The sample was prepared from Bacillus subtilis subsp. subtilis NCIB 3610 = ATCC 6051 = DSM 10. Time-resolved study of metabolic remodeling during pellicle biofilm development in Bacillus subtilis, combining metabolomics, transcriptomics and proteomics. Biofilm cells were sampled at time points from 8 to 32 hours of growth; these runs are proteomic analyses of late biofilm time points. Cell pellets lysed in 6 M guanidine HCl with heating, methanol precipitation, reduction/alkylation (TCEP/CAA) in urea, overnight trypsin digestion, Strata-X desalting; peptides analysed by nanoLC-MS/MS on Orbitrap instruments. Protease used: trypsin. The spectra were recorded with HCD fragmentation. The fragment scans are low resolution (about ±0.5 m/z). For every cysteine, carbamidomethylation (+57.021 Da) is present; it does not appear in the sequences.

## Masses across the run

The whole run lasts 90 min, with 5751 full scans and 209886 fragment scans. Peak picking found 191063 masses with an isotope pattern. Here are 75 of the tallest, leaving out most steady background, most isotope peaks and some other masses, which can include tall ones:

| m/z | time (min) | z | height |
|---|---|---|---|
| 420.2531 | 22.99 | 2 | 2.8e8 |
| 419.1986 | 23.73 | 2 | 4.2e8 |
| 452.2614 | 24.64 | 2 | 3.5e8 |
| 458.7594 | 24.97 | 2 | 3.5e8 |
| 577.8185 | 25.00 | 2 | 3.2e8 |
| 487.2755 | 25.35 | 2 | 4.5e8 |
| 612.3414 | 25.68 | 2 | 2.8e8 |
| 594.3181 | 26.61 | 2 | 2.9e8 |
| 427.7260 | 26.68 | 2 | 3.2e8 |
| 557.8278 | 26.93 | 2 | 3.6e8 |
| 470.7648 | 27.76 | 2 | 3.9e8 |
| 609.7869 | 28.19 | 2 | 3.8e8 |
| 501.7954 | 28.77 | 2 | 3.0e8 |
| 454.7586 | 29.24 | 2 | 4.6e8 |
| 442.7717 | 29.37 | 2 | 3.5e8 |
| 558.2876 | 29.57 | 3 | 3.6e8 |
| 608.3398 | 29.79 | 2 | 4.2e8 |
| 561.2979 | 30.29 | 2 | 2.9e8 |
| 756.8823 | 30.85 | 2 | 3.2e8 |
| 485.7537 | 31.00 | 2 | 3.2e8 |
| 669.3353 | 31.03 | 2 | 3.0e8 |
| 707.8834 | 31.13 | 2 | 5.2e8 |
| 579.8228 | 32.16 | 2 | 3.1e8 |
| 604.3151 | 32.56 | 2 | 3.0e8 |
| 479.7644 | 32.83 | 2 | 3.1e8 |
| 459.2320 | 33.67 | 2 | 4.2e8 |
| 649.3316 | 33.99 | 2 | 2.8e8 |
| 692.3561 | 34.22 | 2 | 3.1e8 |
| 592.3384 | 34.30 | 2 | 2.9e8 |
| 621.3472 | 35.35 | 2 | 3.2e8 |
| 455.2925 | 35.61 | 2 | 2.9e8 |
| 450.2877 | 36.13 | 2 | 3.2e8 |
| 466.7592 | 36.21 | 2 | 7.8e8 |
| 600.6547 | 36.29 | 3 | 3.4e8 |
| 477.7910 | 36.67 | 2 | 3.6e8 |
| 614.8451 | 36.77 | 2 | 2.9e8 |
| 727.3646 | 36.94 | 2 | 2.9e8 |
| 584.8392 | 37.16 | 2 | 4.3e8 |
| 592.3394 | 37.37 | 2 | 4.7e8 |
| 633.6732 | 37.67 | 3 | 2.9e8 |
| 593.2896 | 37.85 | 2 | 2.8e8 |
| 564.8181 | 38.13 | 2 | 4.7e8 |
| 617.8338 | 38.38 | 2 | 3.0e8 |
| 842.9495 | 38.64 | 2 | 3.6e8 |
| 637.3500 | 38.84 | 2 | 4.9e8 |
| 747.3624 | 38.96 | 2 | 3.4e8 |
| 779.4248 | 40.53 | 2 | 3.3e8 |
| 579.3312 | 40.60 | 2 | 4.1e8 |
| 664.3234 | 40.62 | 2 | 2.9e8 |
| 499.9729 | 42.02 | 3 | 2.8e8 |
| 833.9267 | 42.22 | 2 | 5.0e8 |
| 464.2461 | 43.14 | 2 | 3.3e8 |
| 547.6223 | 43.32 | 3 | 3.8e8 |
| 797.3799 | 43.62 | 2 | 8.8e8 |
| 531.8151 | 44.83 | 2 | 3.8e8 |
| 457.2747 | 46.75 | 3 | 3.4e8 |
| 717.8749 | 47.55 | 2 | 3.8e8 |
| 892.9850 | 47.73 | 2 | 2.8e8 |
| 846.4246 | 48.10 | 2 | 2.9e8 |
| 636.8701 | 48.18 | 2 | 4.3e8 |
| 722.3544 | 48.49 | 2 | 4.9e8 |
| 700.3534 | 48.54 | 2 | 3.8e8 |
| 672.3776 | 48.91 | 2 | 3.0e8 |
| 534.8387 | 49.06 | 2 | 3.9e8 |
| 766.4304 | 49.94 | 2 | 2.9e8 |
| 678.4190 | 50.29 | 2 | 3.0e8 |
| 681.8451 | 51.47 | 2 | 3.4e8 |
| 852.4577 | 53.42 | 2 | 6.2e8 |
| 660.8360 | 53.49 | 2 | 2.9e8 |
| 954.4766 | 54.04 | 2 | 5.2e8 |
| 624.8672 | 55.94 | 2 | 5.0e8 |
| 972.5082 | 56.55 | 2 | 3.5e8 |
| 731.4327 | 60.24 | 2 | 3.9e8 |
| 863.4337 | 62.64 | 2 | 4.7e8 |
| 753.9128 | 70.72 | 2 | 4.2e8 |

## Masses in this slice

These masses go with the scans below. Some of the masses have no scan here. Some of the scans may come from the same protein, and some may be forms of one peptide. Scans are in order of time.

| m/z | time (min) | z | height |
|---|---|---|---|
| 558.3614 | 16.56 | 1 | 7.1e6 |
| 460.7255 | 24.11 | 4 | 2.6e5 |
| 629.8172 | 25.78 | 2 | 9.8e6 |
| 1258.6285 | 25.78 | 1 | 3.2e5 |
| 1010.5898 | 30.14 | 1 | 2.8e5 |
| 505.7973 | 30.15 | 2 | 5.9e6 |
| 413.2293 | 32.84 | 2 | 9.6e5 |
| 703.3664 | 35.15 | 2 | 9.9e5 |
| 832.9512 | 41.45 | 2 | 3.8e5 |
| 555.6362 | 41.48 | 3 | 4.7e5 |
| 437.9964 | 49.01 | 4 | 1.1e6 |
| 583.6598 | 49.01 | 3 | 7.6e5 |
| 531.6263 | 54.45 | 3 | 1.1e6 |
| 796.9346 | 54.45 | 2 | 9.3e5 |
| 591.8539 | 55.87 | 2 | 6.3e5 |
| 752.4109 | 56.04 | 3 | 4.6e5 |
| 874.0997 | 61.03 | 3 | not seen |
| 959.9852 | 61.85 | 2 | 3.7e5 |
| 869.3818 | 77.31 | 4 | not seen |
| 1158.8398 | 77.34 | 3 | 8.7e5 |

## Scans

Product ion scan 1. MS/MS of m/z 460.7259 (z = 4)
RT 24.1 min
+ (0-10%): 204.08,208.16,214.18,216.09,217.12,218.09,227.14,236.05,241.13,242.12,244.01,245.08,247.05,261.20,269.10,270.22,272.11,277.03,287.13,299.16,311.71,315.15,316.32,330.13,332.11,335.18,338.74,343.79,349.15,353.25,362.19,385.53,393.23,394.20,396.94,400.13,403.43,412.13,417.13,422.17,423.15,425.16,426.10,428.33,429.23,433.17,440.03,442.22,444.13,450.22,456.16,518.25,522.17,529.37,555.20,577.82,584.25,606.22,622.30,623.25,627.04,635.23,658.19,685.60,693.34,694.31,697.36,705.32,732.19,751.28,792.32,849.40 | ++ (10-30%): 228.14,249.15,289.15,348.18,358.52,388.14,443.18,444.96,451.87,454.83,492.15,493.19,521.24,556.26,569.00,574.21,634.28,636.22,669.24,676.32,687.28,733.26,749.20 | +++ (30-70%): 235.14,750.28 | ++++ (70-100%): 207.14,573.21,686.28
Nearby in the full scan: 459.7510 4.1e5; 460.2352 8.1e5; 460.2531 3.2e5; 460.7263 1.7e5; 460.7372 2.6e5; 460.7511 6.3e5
Proposed peptides: {"LIDAGVFESEGSLEAM[Oxidation]R": 0.90}
Source protein: DUF1835 domain-containing protein (B4122_4549, A0AAP1H602)
Fragment ions: 393.23 y3, 454.83 y8 2+, 636.22 y11 2+, 686.28 y12 2+, 750.28 y14 2+, 227.14 b2, 207.14 b4 2+

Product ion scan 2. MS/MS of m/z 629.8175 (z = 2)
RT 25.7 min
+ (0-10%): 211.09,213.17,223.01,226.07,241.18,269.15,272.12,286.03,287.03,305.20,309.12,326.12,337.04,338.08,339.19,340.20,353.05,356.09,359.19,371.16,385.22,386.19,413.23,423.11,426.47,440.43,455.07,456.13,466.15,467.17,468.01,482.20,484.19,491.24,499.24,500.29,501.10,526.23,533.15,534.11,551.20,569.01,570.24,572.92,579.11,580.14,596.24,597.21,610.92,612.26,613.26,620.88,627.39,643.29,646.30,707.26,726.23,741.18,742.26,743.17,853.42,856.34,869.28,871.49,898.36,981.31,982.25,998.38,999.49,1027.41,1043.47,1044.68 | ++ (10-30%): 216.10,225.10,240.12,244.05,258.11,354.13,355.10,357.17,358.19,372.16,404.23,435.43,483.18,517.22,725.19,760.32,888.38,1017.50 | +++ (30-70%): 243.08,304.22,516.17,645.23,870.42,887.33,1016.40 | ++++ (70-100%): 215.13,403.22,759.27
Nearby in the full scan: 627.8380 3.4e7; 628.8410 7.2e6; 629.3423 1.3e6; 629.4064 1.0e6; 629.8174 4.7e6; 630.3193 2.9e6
Proposed peptides: {"ELEQNEIVER": 0.99}
Source protein: HTH-type transcriptional regulator YodB (yodB, O34844)
Fragment ions: 304.22 y2, 403.22 y3, 516.17 y4, 645.23 y5, 759.27 y6, 887.33 y7, 1016.40 y8, 243.08 b2, 372.16 b3, 856.34 b7, 286.03 y2-H2O, 287.03 y2-NH3, 742.26 y6-NH3, 998.38 y8-H2O, 225.10 b2-H2O, 354.13 b3-H2O, 482.20 b4-H2O, 483.18 b4-NH3, 596.24 b5-H2O, 725.19 b6-H2O, 215.13 a2, 404.23 y3 13C, 484.19 b4-NH3 13C, 517.22 y4 13C, 646.30 y5 13C, 760.32 y6 13C, 888.38 y7 13C, 1017.50 y8 13C

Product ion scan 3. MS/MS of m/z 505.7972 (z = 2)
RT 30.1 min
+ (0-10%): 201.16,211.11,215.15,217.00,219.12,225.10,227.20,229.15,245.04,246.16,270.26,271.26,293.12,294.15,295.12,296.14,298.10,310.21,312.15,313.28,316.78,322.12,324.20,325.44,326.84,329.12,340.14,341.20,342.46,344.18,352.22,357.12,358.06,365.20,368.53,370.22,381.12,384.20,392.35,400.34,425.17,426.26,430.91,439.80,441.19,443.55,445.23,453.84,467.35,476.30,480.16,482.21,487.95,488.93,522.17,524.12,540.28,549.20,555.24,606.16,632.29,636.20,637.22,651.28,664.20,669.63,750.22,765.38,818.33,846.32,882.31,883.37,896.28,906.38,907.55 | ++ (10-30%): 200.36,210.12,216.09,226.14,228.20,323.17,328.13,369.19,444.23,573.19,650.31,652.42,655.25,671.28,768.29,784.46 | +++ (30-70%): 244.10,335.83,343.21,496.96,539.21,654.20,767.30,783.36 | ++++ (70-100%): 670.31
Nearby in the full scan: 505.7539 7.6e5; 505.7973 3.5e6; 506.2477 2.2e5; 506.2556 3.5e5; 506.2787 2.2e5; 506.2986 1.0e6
Proposed peptides: {"QVLPETPVK": 0.95}
Source protein: HTH-type transcriptional regulator YodB (yodB, O34844)
Fragment ions: 246.16 y2, 343.21 y3, 444.23 y4, 573.19 y5, 670.31 y6, 335.83 y6 2+, 783.36 y7, 341.20 b3, 426.26 y4-H2O, 555.24 y5-H2O, 210.12 b2-H2O, 323.17 b3-H2O, 650.31 b6-H2O, 228.20 b2 or y2-H2O, 496.96 p-H2O 2+, 445.23 y4 13C, 671.28 y6 13C, 784.46 y7 13C

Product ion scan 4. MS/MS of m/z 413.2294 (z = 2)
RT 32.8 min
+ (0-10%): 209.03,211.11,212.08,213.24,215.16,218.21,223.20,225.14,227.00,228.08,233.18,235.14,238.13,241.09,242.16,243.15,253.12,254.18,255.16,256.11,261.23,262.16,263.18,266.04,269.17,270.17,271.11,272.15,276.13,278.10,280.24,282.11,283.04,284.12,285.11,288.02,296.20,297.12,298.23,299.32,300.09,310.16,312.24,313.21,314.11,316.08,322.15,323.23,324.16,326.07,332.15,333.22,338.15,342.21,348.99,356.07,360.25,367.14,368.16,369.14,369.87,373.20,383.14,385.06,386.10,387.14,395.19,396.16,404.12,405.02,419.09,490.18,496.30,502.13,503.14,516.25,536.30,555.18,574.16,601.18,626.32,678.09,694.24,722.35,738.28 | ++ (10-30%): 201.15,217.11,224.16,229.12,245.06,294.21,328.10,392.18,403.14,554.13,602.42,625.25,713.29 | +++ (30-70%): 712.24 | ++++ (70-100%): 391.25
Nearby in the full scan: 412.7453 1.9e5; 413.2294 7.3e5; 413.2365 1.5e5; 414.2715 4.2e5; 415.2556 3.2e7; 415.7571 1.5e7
Proposed peptides: {"LSAYPFK": 0.75}
Source protein: Glucose-1-phosphate adenylyltransferase (glgC, P39122), if the peptide is right
Fragment ions: 294.21 y2, 391.25 y3, 554.13 y4, 625.25 y5, 712.24 y6, 201.15 b2, 272.15 b3, 254.18 b3-H2O, 392.18 y3 13C, 555.18 y4 13C, 626.32 y5 13C, 713.29 y6 13C

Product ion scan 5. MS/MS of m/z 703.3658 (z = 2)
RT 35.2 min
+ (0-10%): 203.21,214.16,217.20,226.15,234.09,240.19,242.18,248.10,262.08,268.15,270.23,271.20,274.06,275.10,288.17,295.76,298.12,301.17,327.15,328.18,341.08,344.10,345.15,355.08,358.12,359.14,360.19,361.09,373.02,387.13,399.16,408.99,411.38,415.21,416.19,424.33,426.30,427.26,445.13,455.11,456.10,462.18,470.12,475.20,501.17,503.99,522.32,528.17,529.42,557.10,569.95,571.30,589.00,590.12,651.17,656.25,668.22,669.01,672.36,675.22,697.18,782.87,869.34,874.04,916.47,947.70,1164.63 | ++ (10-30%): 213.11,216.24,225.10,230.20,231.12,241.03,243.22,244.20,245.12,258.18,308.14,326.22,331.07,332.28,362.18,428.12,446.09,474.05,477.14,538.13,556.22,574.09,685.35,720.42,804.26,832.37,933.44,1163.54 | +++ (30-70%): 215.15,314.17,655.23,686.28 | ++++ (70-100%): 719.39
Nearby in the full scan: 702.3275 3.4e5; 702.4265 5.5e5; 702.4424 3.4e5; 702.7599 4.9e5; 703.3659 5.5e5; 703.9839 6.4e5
Proposed peptides: {"EITETIPM[Oxidation]ISQK": 0.99}
Source protein: HTH-type transcriptional regulator YodB (yodB, O34844)
Fragment ions: 275.10 y2, 362.18 y3, 475.20 y4, 719.39 y6, 360.19 y6 2+, 832.37 y7, 933.44 y8, 1163.54 y10, 243.22 b2, 574.09 b5, 345.15 y3-NH3, 916.47 y8-NH3, 225.10 b2-H2O, 455.11 b4-H2O, 556.22 b5-H2O, 215.15 a2, 445.13 a4, 557.10 b5-H2O 13C, 720.42 y6 13C, 1164.63 y10 13C

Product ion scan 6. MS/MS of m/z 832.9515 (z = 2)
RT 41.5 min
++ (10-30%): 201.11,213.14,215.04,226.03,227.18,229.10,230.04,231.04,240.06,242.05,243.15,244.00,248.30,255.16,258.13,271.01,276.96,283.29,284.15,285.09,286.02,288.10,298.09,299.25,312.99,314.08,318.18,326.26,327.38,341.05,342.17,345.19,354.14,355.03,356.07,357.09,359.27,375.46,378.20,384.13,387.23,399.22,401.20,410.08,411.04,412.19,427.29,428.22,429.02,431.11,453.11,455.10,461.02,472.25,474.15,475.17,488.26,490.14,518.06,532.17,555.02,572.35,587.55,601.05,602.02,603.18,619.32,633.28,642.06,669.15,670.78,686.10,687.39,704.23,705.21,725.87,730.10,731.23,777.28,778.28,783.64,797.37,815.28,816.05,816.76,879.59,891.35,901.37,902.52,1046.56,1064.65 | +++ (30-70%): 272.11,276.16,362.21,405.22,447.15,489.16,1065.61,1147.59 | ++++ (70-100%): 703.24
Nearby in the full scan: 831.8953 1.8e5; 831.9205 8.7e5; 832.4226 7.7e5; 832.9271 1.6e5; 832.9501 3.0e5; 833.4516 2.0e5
Proposed peptides: {"FKEITETIPMISQK": 0.99}
Source protein: HTH-type transcriptional regulator YodB (yodB, O34844)
Fragment ions: 362.21 y3, 703.24 y6, 1046.56 y9, 1147.59 y10, 276.16 b2, 405.22 b3, 619.32 b5, 345.19 y3-NH3, 387.23 b3-H2O, 258.13 b2-H2O or y2-NH3, 704.23 y6 13C

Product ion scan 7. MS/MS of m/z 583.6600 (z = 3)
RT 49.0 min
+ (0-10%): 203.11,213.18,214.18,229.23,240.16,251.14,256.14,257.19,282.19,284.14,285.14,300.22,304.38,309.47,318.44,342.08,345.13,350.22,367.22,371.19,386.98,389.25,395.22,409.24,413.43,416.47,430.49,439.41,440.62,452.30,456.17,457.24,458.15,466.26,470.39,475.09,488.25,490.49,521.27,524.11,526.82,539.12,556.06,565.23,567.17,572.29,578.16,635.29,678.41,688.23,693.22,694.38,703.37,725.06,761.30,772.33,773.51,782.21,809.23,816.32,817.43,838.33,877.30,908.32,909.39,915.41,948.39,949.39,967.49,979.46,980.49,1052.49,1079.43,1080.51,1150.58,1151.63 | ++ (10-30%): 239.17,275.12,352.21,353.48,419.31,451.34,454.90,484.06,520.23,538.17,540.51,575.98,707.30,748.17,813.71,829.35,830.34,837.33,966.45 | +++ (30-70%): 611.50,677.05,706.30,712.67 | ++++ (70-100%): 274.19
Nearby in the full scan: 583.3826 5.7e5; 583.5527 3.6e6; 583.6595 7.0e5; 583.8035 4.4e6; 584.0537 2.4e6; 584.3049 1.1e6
Proposed peptides: {"WNGLIIHVLMDGPKR": 0.90}
Source protein: HTH-type transcriptional regulator YodB (yodB, O34844)
Fragment ions: 457.24 y4, 572.29 y5, 703.37 y6, 352.21 y6 2+, 1052.49 y9, 526.82 y9 2+, 484.06 y13 3+

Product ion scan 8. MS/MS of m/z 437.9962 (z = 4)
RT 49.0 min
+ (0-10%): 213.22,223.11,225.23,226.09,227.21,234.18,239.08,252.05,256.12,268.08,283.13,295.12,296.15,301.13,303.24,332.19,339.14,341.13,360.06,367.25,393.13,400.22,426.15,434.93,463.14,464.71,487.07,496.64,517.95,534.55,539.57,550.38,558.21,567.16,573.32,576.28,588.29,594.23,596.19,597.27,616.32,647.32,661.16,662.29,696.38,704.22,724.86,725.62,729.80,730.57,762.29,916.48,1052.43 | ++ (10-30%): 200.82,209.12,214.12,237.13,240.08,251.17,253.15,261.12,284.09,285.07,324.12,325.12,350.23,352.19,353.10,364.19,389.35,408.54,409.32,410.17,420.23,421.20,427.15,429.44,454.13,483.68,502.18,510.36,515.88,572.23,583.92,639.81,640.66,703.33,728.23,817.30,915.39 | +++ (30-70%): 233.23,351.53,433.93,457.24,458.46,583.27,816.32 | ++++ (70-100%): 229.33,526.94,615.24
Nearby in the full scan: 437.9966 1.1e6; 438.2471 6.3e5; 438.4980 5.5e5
The same neutral mass as scan 7, in a different charge state and at about the same time. The peaks in common include that scan's y4, y5, y6, y9 and y9 2+.
Proposed peptides: {"WNGLIIHVLMDGPKR": 0.99}
Source protein: HTH-type transcriptional regulator YodB (yodB, O34844)
Fragment ions: 303.24 y2, 400.22 y3, 200.82 y3 2+, 457.24 y4, 229.33 y4 2+, 572.23 y5, 703.33 y6, 816.32 y7, 915.39 y8, 458.46 y8 2+, 1052.43 y9, 526.94 y9 2+, 351.53 y9 3+, 583.27 y10 2+, 389.35 y10 3+, 639.81 y11 2+, 427.15 y11 3+, 696.38 y12 2+, 464.71 y12 3+, 724.86 y13 2+, 301.13 b2, 283.13 b2-H2O, 341.13 b3-NH3, 454.13 b4-NH3, 408.54 y7 2+ or b7-H2O 2+, 573.32 y5 13C, 704.22 y6 13C, 817.30 y7 13C, 916.48 y8 13C

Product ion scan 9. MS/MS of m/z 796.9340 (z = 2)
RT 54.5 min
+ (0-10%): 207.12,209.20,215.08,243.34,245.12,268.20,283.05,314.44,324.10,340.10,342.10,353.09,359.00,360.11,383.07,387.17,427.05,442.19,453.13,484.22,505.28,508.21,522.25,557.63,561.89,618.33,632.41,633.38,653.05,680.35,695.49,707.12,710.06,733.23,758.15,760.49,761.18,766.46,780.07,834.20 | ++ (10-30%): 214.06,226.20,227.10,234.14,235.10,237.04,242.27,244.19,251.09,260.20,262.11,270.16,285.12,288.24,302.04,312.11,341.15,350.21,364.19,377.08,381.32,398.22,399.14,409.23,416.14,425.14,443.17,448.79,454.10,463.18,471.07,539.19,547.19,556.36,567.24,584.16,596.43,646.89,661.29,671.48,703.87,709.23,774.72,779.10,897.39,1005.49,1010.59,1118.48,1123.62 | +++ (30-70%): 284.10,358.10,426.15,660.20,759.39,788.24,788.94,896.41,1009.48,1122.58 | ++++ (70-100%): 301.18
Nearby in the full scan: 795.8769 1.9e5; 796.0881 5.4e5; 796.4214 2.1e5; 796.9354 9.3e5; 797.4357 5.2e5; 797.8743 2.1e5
Relative to scan 8, the neutral mass is about 156.10 Da lighter. Shifted by that mass: that scan's y3 to 244.19 (y2 here), y4 to 301.18 (y3 here), y5 to 416.14 (y4 here), y6 to 547.19 (y5 here), y7 to 660.20 (y6 here).
Proposed peptides: {"WNGLIIHVLMDGPK": 0.99}
Source protein: HTH-type transcriptional regulator YodB (yodB, O34844)
Fragment ions: 244.19 y2, 301.18 y3, 416.14 y4, 547.19 y5, 660.20 y6, 759.39 y7, 896.41 y8, 1009.48 y9, 1122.58 y10, 561.89 y10 2+, 618.33 y11 2+, 703.87 y13 2+, 358.10 b3, 471.07 b4, 584.16 b5, 227.10 y2-NH3, 283.05 b2-H2O, 284.10 b2-NH3, 340.10 b3-H2O, 341.15 b3-NH3, 453.13 b4-H2O, 454.10 b4-NH3, 567.24 b5-NH3, 680.35 b6-NH3, 443.17 a4, 646.89 y12 2+ or b11 2+, 788.24 p-H2O 2+, 359.00 b3 13C, 661.29 y6 13C, 760.49 y7 13C, 897.39 y8 13C, 1010.59 y9 13C, 1123.62 y10 13C

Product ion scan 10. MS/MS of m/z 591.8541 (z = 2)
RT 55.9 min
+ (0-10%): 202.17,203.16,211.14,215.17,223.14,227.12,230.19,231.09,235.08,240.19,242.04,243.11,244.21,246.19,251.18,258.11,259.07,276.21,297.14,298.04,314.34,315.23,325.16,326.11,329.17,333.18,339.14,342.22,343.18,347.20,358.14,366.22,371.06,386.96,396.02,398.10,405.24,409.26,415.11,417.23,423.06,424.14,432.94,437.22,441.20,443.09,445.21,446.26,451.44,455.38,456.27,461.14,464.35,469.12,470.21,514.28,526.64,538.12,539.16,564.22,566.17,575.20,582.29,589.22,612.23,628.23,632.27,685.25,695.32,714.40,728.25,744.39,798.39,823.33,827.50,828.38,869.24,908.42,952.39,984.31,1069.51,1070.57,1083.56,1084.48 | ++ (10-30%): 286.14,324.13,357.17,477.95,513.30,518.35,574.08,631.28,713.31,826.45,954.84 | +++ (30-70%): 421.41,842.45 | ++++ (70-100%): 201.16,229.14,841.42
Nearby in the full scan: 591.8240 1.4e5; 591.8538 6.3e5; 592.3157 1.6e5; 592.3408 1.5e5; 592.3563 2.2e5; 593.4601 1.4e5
Proposed peptides: {"DIIPLLLEEK": 0.99}
Source protein: Glucose-1-phosphate adenylyltransferase (glgC, P39122)
Fragment ions: 276.21 y2, 405.24 y3, 518.35 y4, 631.28 y5, 744.39 y6, 841.42 y7, 954.84 y8, 477.95 y8 2+, 229.14 b2, 342.22 b3, 211.14 b2-H2O, 324.13 b3-H2O, 201.16 a2, 421.41 y7 2+ or b4-H2O, 632.27 y5 13C, 842.45 y7 13C

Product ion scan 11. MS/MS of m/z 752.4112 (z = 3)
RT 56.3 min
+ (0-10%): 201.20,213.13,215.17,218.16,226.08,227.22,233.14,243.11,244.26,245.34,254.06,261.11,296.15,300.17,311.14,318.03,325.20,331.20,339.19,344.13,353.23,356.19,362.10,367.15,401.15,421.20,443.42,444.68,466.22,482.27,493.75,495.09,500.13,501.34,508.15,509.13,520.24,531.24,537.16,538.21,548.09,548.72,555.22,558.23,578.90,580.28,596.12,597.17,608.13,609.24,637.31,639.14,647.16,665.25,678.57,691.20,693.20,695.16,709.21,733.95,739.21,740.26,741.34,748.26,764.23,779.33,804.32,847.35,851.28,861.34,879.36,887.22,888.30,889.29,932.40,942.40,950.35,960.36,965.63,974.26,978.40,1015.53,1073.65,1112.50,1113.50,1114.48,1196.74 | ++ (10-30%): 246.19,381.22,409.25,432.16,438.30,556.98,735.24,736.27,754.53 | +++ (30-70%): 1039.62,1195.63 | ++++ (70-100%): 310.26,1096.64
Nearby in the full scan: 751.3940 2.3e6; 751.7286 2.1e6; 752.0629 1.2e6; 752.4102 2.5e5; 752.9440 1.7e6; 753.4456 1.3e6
Proposed peptides: none found

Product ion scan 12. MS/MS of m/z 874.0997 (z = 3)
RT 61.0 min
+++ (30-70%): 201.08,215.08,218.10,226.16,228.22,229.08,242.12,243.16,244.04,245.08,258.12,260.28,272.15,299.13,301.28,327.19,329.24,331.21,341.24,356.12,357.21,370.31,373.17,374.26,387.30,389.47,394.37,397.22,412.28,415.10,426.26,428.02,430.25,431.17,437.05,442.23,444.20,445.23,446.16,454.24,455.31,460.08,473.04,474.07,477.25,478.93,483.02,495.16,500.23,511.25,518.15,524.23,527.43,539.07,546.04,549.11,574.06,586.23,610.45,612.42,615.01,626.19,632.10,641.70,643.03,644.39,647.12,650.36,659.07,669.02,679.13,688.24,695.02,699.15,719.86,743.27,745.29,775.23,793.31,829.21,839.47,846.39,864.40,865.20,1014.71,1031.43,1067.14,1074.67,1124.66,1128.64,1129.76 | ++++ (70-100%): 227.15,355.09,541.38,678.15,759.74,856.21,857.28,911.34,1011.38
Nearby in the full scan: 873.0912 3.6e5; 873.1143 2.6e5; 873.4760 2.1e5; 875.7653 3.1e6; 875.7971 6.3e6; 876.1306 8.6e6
Proposed peptides: {"DVGTVQSLWEANMDLLKEDSELK": 0.85}
Source protein: Glucose-1-phosphate adenylyltransferase (glgC, P39122)
Fragment ions: 260.28 y2, 1074.67 y9, 1124.66 y19 2+, 215.08 b2, 272.15 b3, 373.17 b4, 244.04 a3

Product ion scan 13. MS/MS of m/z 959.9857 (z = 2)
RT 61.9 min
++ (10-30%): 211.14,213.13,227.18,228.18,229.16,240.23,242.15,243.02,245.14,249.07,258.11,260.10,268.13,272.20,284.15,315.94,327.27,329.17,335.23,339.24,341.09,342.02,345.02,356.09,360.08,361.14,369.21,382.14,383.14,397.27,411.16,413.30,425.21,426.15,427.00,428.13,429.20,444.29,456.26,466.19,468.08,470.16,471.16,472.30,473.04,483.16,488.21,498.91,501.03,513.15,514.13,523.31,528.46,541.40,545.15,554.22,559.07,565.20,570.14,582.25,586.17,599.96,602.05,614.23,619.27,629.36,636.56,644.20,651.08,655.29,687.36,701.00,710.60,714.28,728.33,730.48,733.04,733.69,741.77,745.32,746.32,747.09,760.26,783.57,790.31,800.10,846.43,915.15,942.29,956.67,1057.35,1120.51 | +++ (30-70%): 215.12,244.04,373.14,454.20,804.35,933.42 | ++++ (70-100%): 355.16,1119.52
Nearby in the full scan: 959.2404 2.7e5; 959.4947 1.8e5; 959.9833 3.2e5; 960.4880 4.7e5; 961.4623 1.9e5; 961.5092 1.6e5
Against scan 12, this peptide measures about 701.32 Da lighter. Shared peaks include scan 12's b2, b3, b4 and y2.
Proposed peptides: {"DVGTVQSLWEANMDLLK": 0.95}
Source protein: Glucose-1-phosphate adenylyltransferase (glgC, P39122)
Fragment ions: 260.10 y2, 488.21 y4, 619.27 y5, 804.35 y7, 933.42 y8, 1119.52 y9, 215.12 b2, 272.20 b3, 373.14 b4, 472.30 b5, 687.36 b7, 242.15 y2-H2O, 454.20 b5-H2O, 582.25 b6-H2O, 244.04 a3, 355.16 b4-H2O or y3-H2O, 1120.51 y9 13C

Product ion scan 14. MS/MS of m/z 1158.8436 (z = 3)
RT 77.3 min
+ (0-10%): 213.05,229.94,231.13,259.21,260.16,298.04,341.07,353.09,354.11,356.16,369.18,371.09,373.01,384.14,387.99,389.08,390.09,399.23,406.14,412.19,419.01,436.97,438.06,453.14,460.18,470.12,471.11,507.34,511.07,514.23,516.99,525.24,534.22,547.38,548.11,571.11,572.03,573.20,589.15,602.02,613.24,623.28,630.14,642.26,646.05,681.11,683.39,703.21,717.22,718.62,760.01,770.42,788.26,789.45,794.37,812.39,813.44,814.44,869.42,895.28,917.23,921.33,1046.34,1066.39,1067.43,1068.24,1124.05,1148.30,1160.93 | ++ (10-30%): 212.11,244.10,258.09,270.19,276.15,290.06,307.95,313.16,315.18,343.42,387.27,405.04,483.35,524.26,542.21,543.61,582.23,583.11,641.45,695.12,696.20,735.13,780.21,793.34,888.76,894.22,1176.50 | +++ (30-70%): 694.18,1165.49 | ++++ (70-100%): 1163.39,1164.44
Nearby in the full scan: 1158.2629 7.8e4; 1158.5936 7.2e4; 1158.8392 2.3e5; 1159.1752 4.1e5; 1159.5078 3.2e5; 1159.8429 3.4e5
Proposed peptides: {"GTALQAVFQEMQAWADQFCEPGDTVCEEEK": 0.90}
Source protein: HTH-type transcriptional regulator YodB (yodB, O34844)
Fragment ions: 276.15 y2, 405.04 y3, 534.22 y4, 694.18 y5, 793.34 y6, 894.22 y7, 1066.39 y9, 1163.39 y10, 582.23 y10 2+, 229.94 b3, 542.21 b6, 641.45 b7, 788.26 b8, 1176.50 b11, 258.09 y2-H2O, 212.11 b3-H2O, 453.14 b5-H2O, 524.26 b6-H2O, 623.28 b7-H2O, 770.42 b8-H2O, 315.18 a4, 642.26 b7 13C, 695.12 y5 13C, 794.37 y6 13C, 895.28 y7 13C, 1067.43 y9 13C

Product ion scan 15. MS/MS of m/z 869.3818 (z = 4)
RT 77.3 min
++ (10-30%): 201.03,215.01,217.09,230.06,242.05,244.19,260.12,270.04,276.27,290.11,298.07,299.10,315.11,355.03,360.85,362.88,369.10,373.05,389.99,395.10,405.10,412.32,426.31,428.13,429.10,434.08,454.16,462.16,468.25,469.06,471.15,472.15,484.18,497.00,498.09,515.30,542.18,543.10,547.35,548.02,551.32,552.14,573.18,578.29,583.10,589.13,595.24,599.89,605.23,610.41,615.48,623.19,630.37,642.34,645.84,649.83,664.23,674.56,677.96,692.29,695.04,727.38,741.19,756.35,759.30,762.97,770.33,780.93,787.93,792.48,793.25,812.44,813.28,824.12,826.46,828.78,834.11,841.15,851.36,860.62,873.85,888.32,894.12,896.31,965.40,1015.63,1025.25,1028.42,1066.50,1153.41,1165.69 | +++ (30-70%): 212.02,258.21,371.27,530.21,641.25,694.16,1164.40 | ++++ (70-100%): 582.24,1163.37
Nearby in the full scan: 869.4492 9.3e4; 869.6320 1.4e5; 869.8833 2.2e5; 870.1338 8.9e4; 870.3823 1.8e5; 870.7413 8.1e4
The same neutral mass as scan 14, at another charge and at about the same time. Shared peaks include that scan's y2, y3, y5, y6, y7, y9, y10 and y10 2+.
Proposed peptides: {"GTALQAVFQEMQAWADQFCEPGDTVCEEEK": 0.90}
Source protein: HTH-type transcriptional regulator YodB (yodB, O34844)
Fragment ions: 276.27 y2, 405.10 y3, 694.16 y5, 793.25 y6, 894.12 y7, 1066.50 y9, 1163.37 y10, 582.24 y10 2+, 230.06 b3, 471.15 b5, 542.18 b6, 641.25 b7, 212.02 b3-H2O, 770.33 b8-H2O, 642.34 b7 13C, 695.04 y5 13C, 1164.40 y10 13C

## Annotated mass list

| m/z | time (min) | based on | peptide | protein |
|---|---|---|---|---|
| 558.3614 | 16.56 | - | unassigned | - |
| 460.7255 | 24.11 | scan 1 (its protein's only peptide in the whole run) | LIDAGVFESEGSLEAM[Oxidation]R | DUF1835 domain-containing protein (A0AAP1H602) (rests on one peptide) |
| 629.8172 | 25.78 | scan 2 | ELEQNEIVER | yodB |
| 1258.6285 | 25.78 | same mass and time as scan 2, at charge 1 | ELEQNEIVER | yodB |
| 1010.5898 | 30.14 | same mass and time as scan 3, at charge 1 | QVLPETPVK | yodB |
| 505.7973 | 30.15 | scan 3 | QVLPETPVK | yodB |
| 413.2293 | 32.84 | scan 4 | LSAYPFK (uncertain) | glgC, if the peptide is right |
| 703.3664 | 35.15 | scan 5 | EITETIPM[Oxidation]ISQK | yodB |
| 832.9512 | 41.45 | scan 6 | FKEITETIPMISQK | yodB |
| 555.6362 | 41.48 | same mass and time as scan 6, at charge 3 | FKEITETIPMISQK | yodB |
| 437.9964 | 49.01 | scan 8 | WNGLIIHVLMDGPKR | yodB |
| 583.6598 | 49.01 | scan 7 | WNGLIIHVLMDGPKR | yodB |
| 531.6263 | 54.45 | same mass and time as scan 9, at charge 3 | WNGLIIHVLMDGPK | yodB |
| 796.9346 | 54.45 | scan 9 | WNGLIIHVLMDGPK | yodB |
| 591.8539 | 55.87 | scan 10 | DIIPLLLEEK | glgC |
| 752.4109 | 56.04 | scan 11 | unassigned | - |
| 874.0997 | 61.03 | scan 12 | DVGTVQSLWEANMDLLKEDSELK | glgC |
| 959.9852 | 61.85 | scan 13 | DVGTVQSLWEANMDLLK | glgC |
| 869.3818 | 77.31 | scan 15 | GTALQAVFQEMQAWADQFCEPGDTVCEEEK | yodB |
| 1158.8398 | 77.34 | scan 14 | GTALQAVFQEMQAWADQFCEPGDTVCEEEK | yodB |

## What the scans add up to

- Scans 2, 3, 5, 6, 7, 8, 9, 14 and 15: 7 peptides of HTH-type transcriptional regulator YodB (yodB, O34844). These scans cover residues 20-48, 56-74 and 83-112 of its 112 residues.
- Scans 10, 12 and 13: 3 peptides of Glucose-1-phosphate adenylyltransferase (glgC, P39122). These scans cover residues 221-230 and 244-266 of its 380 residues. Scan 4 may belong here too.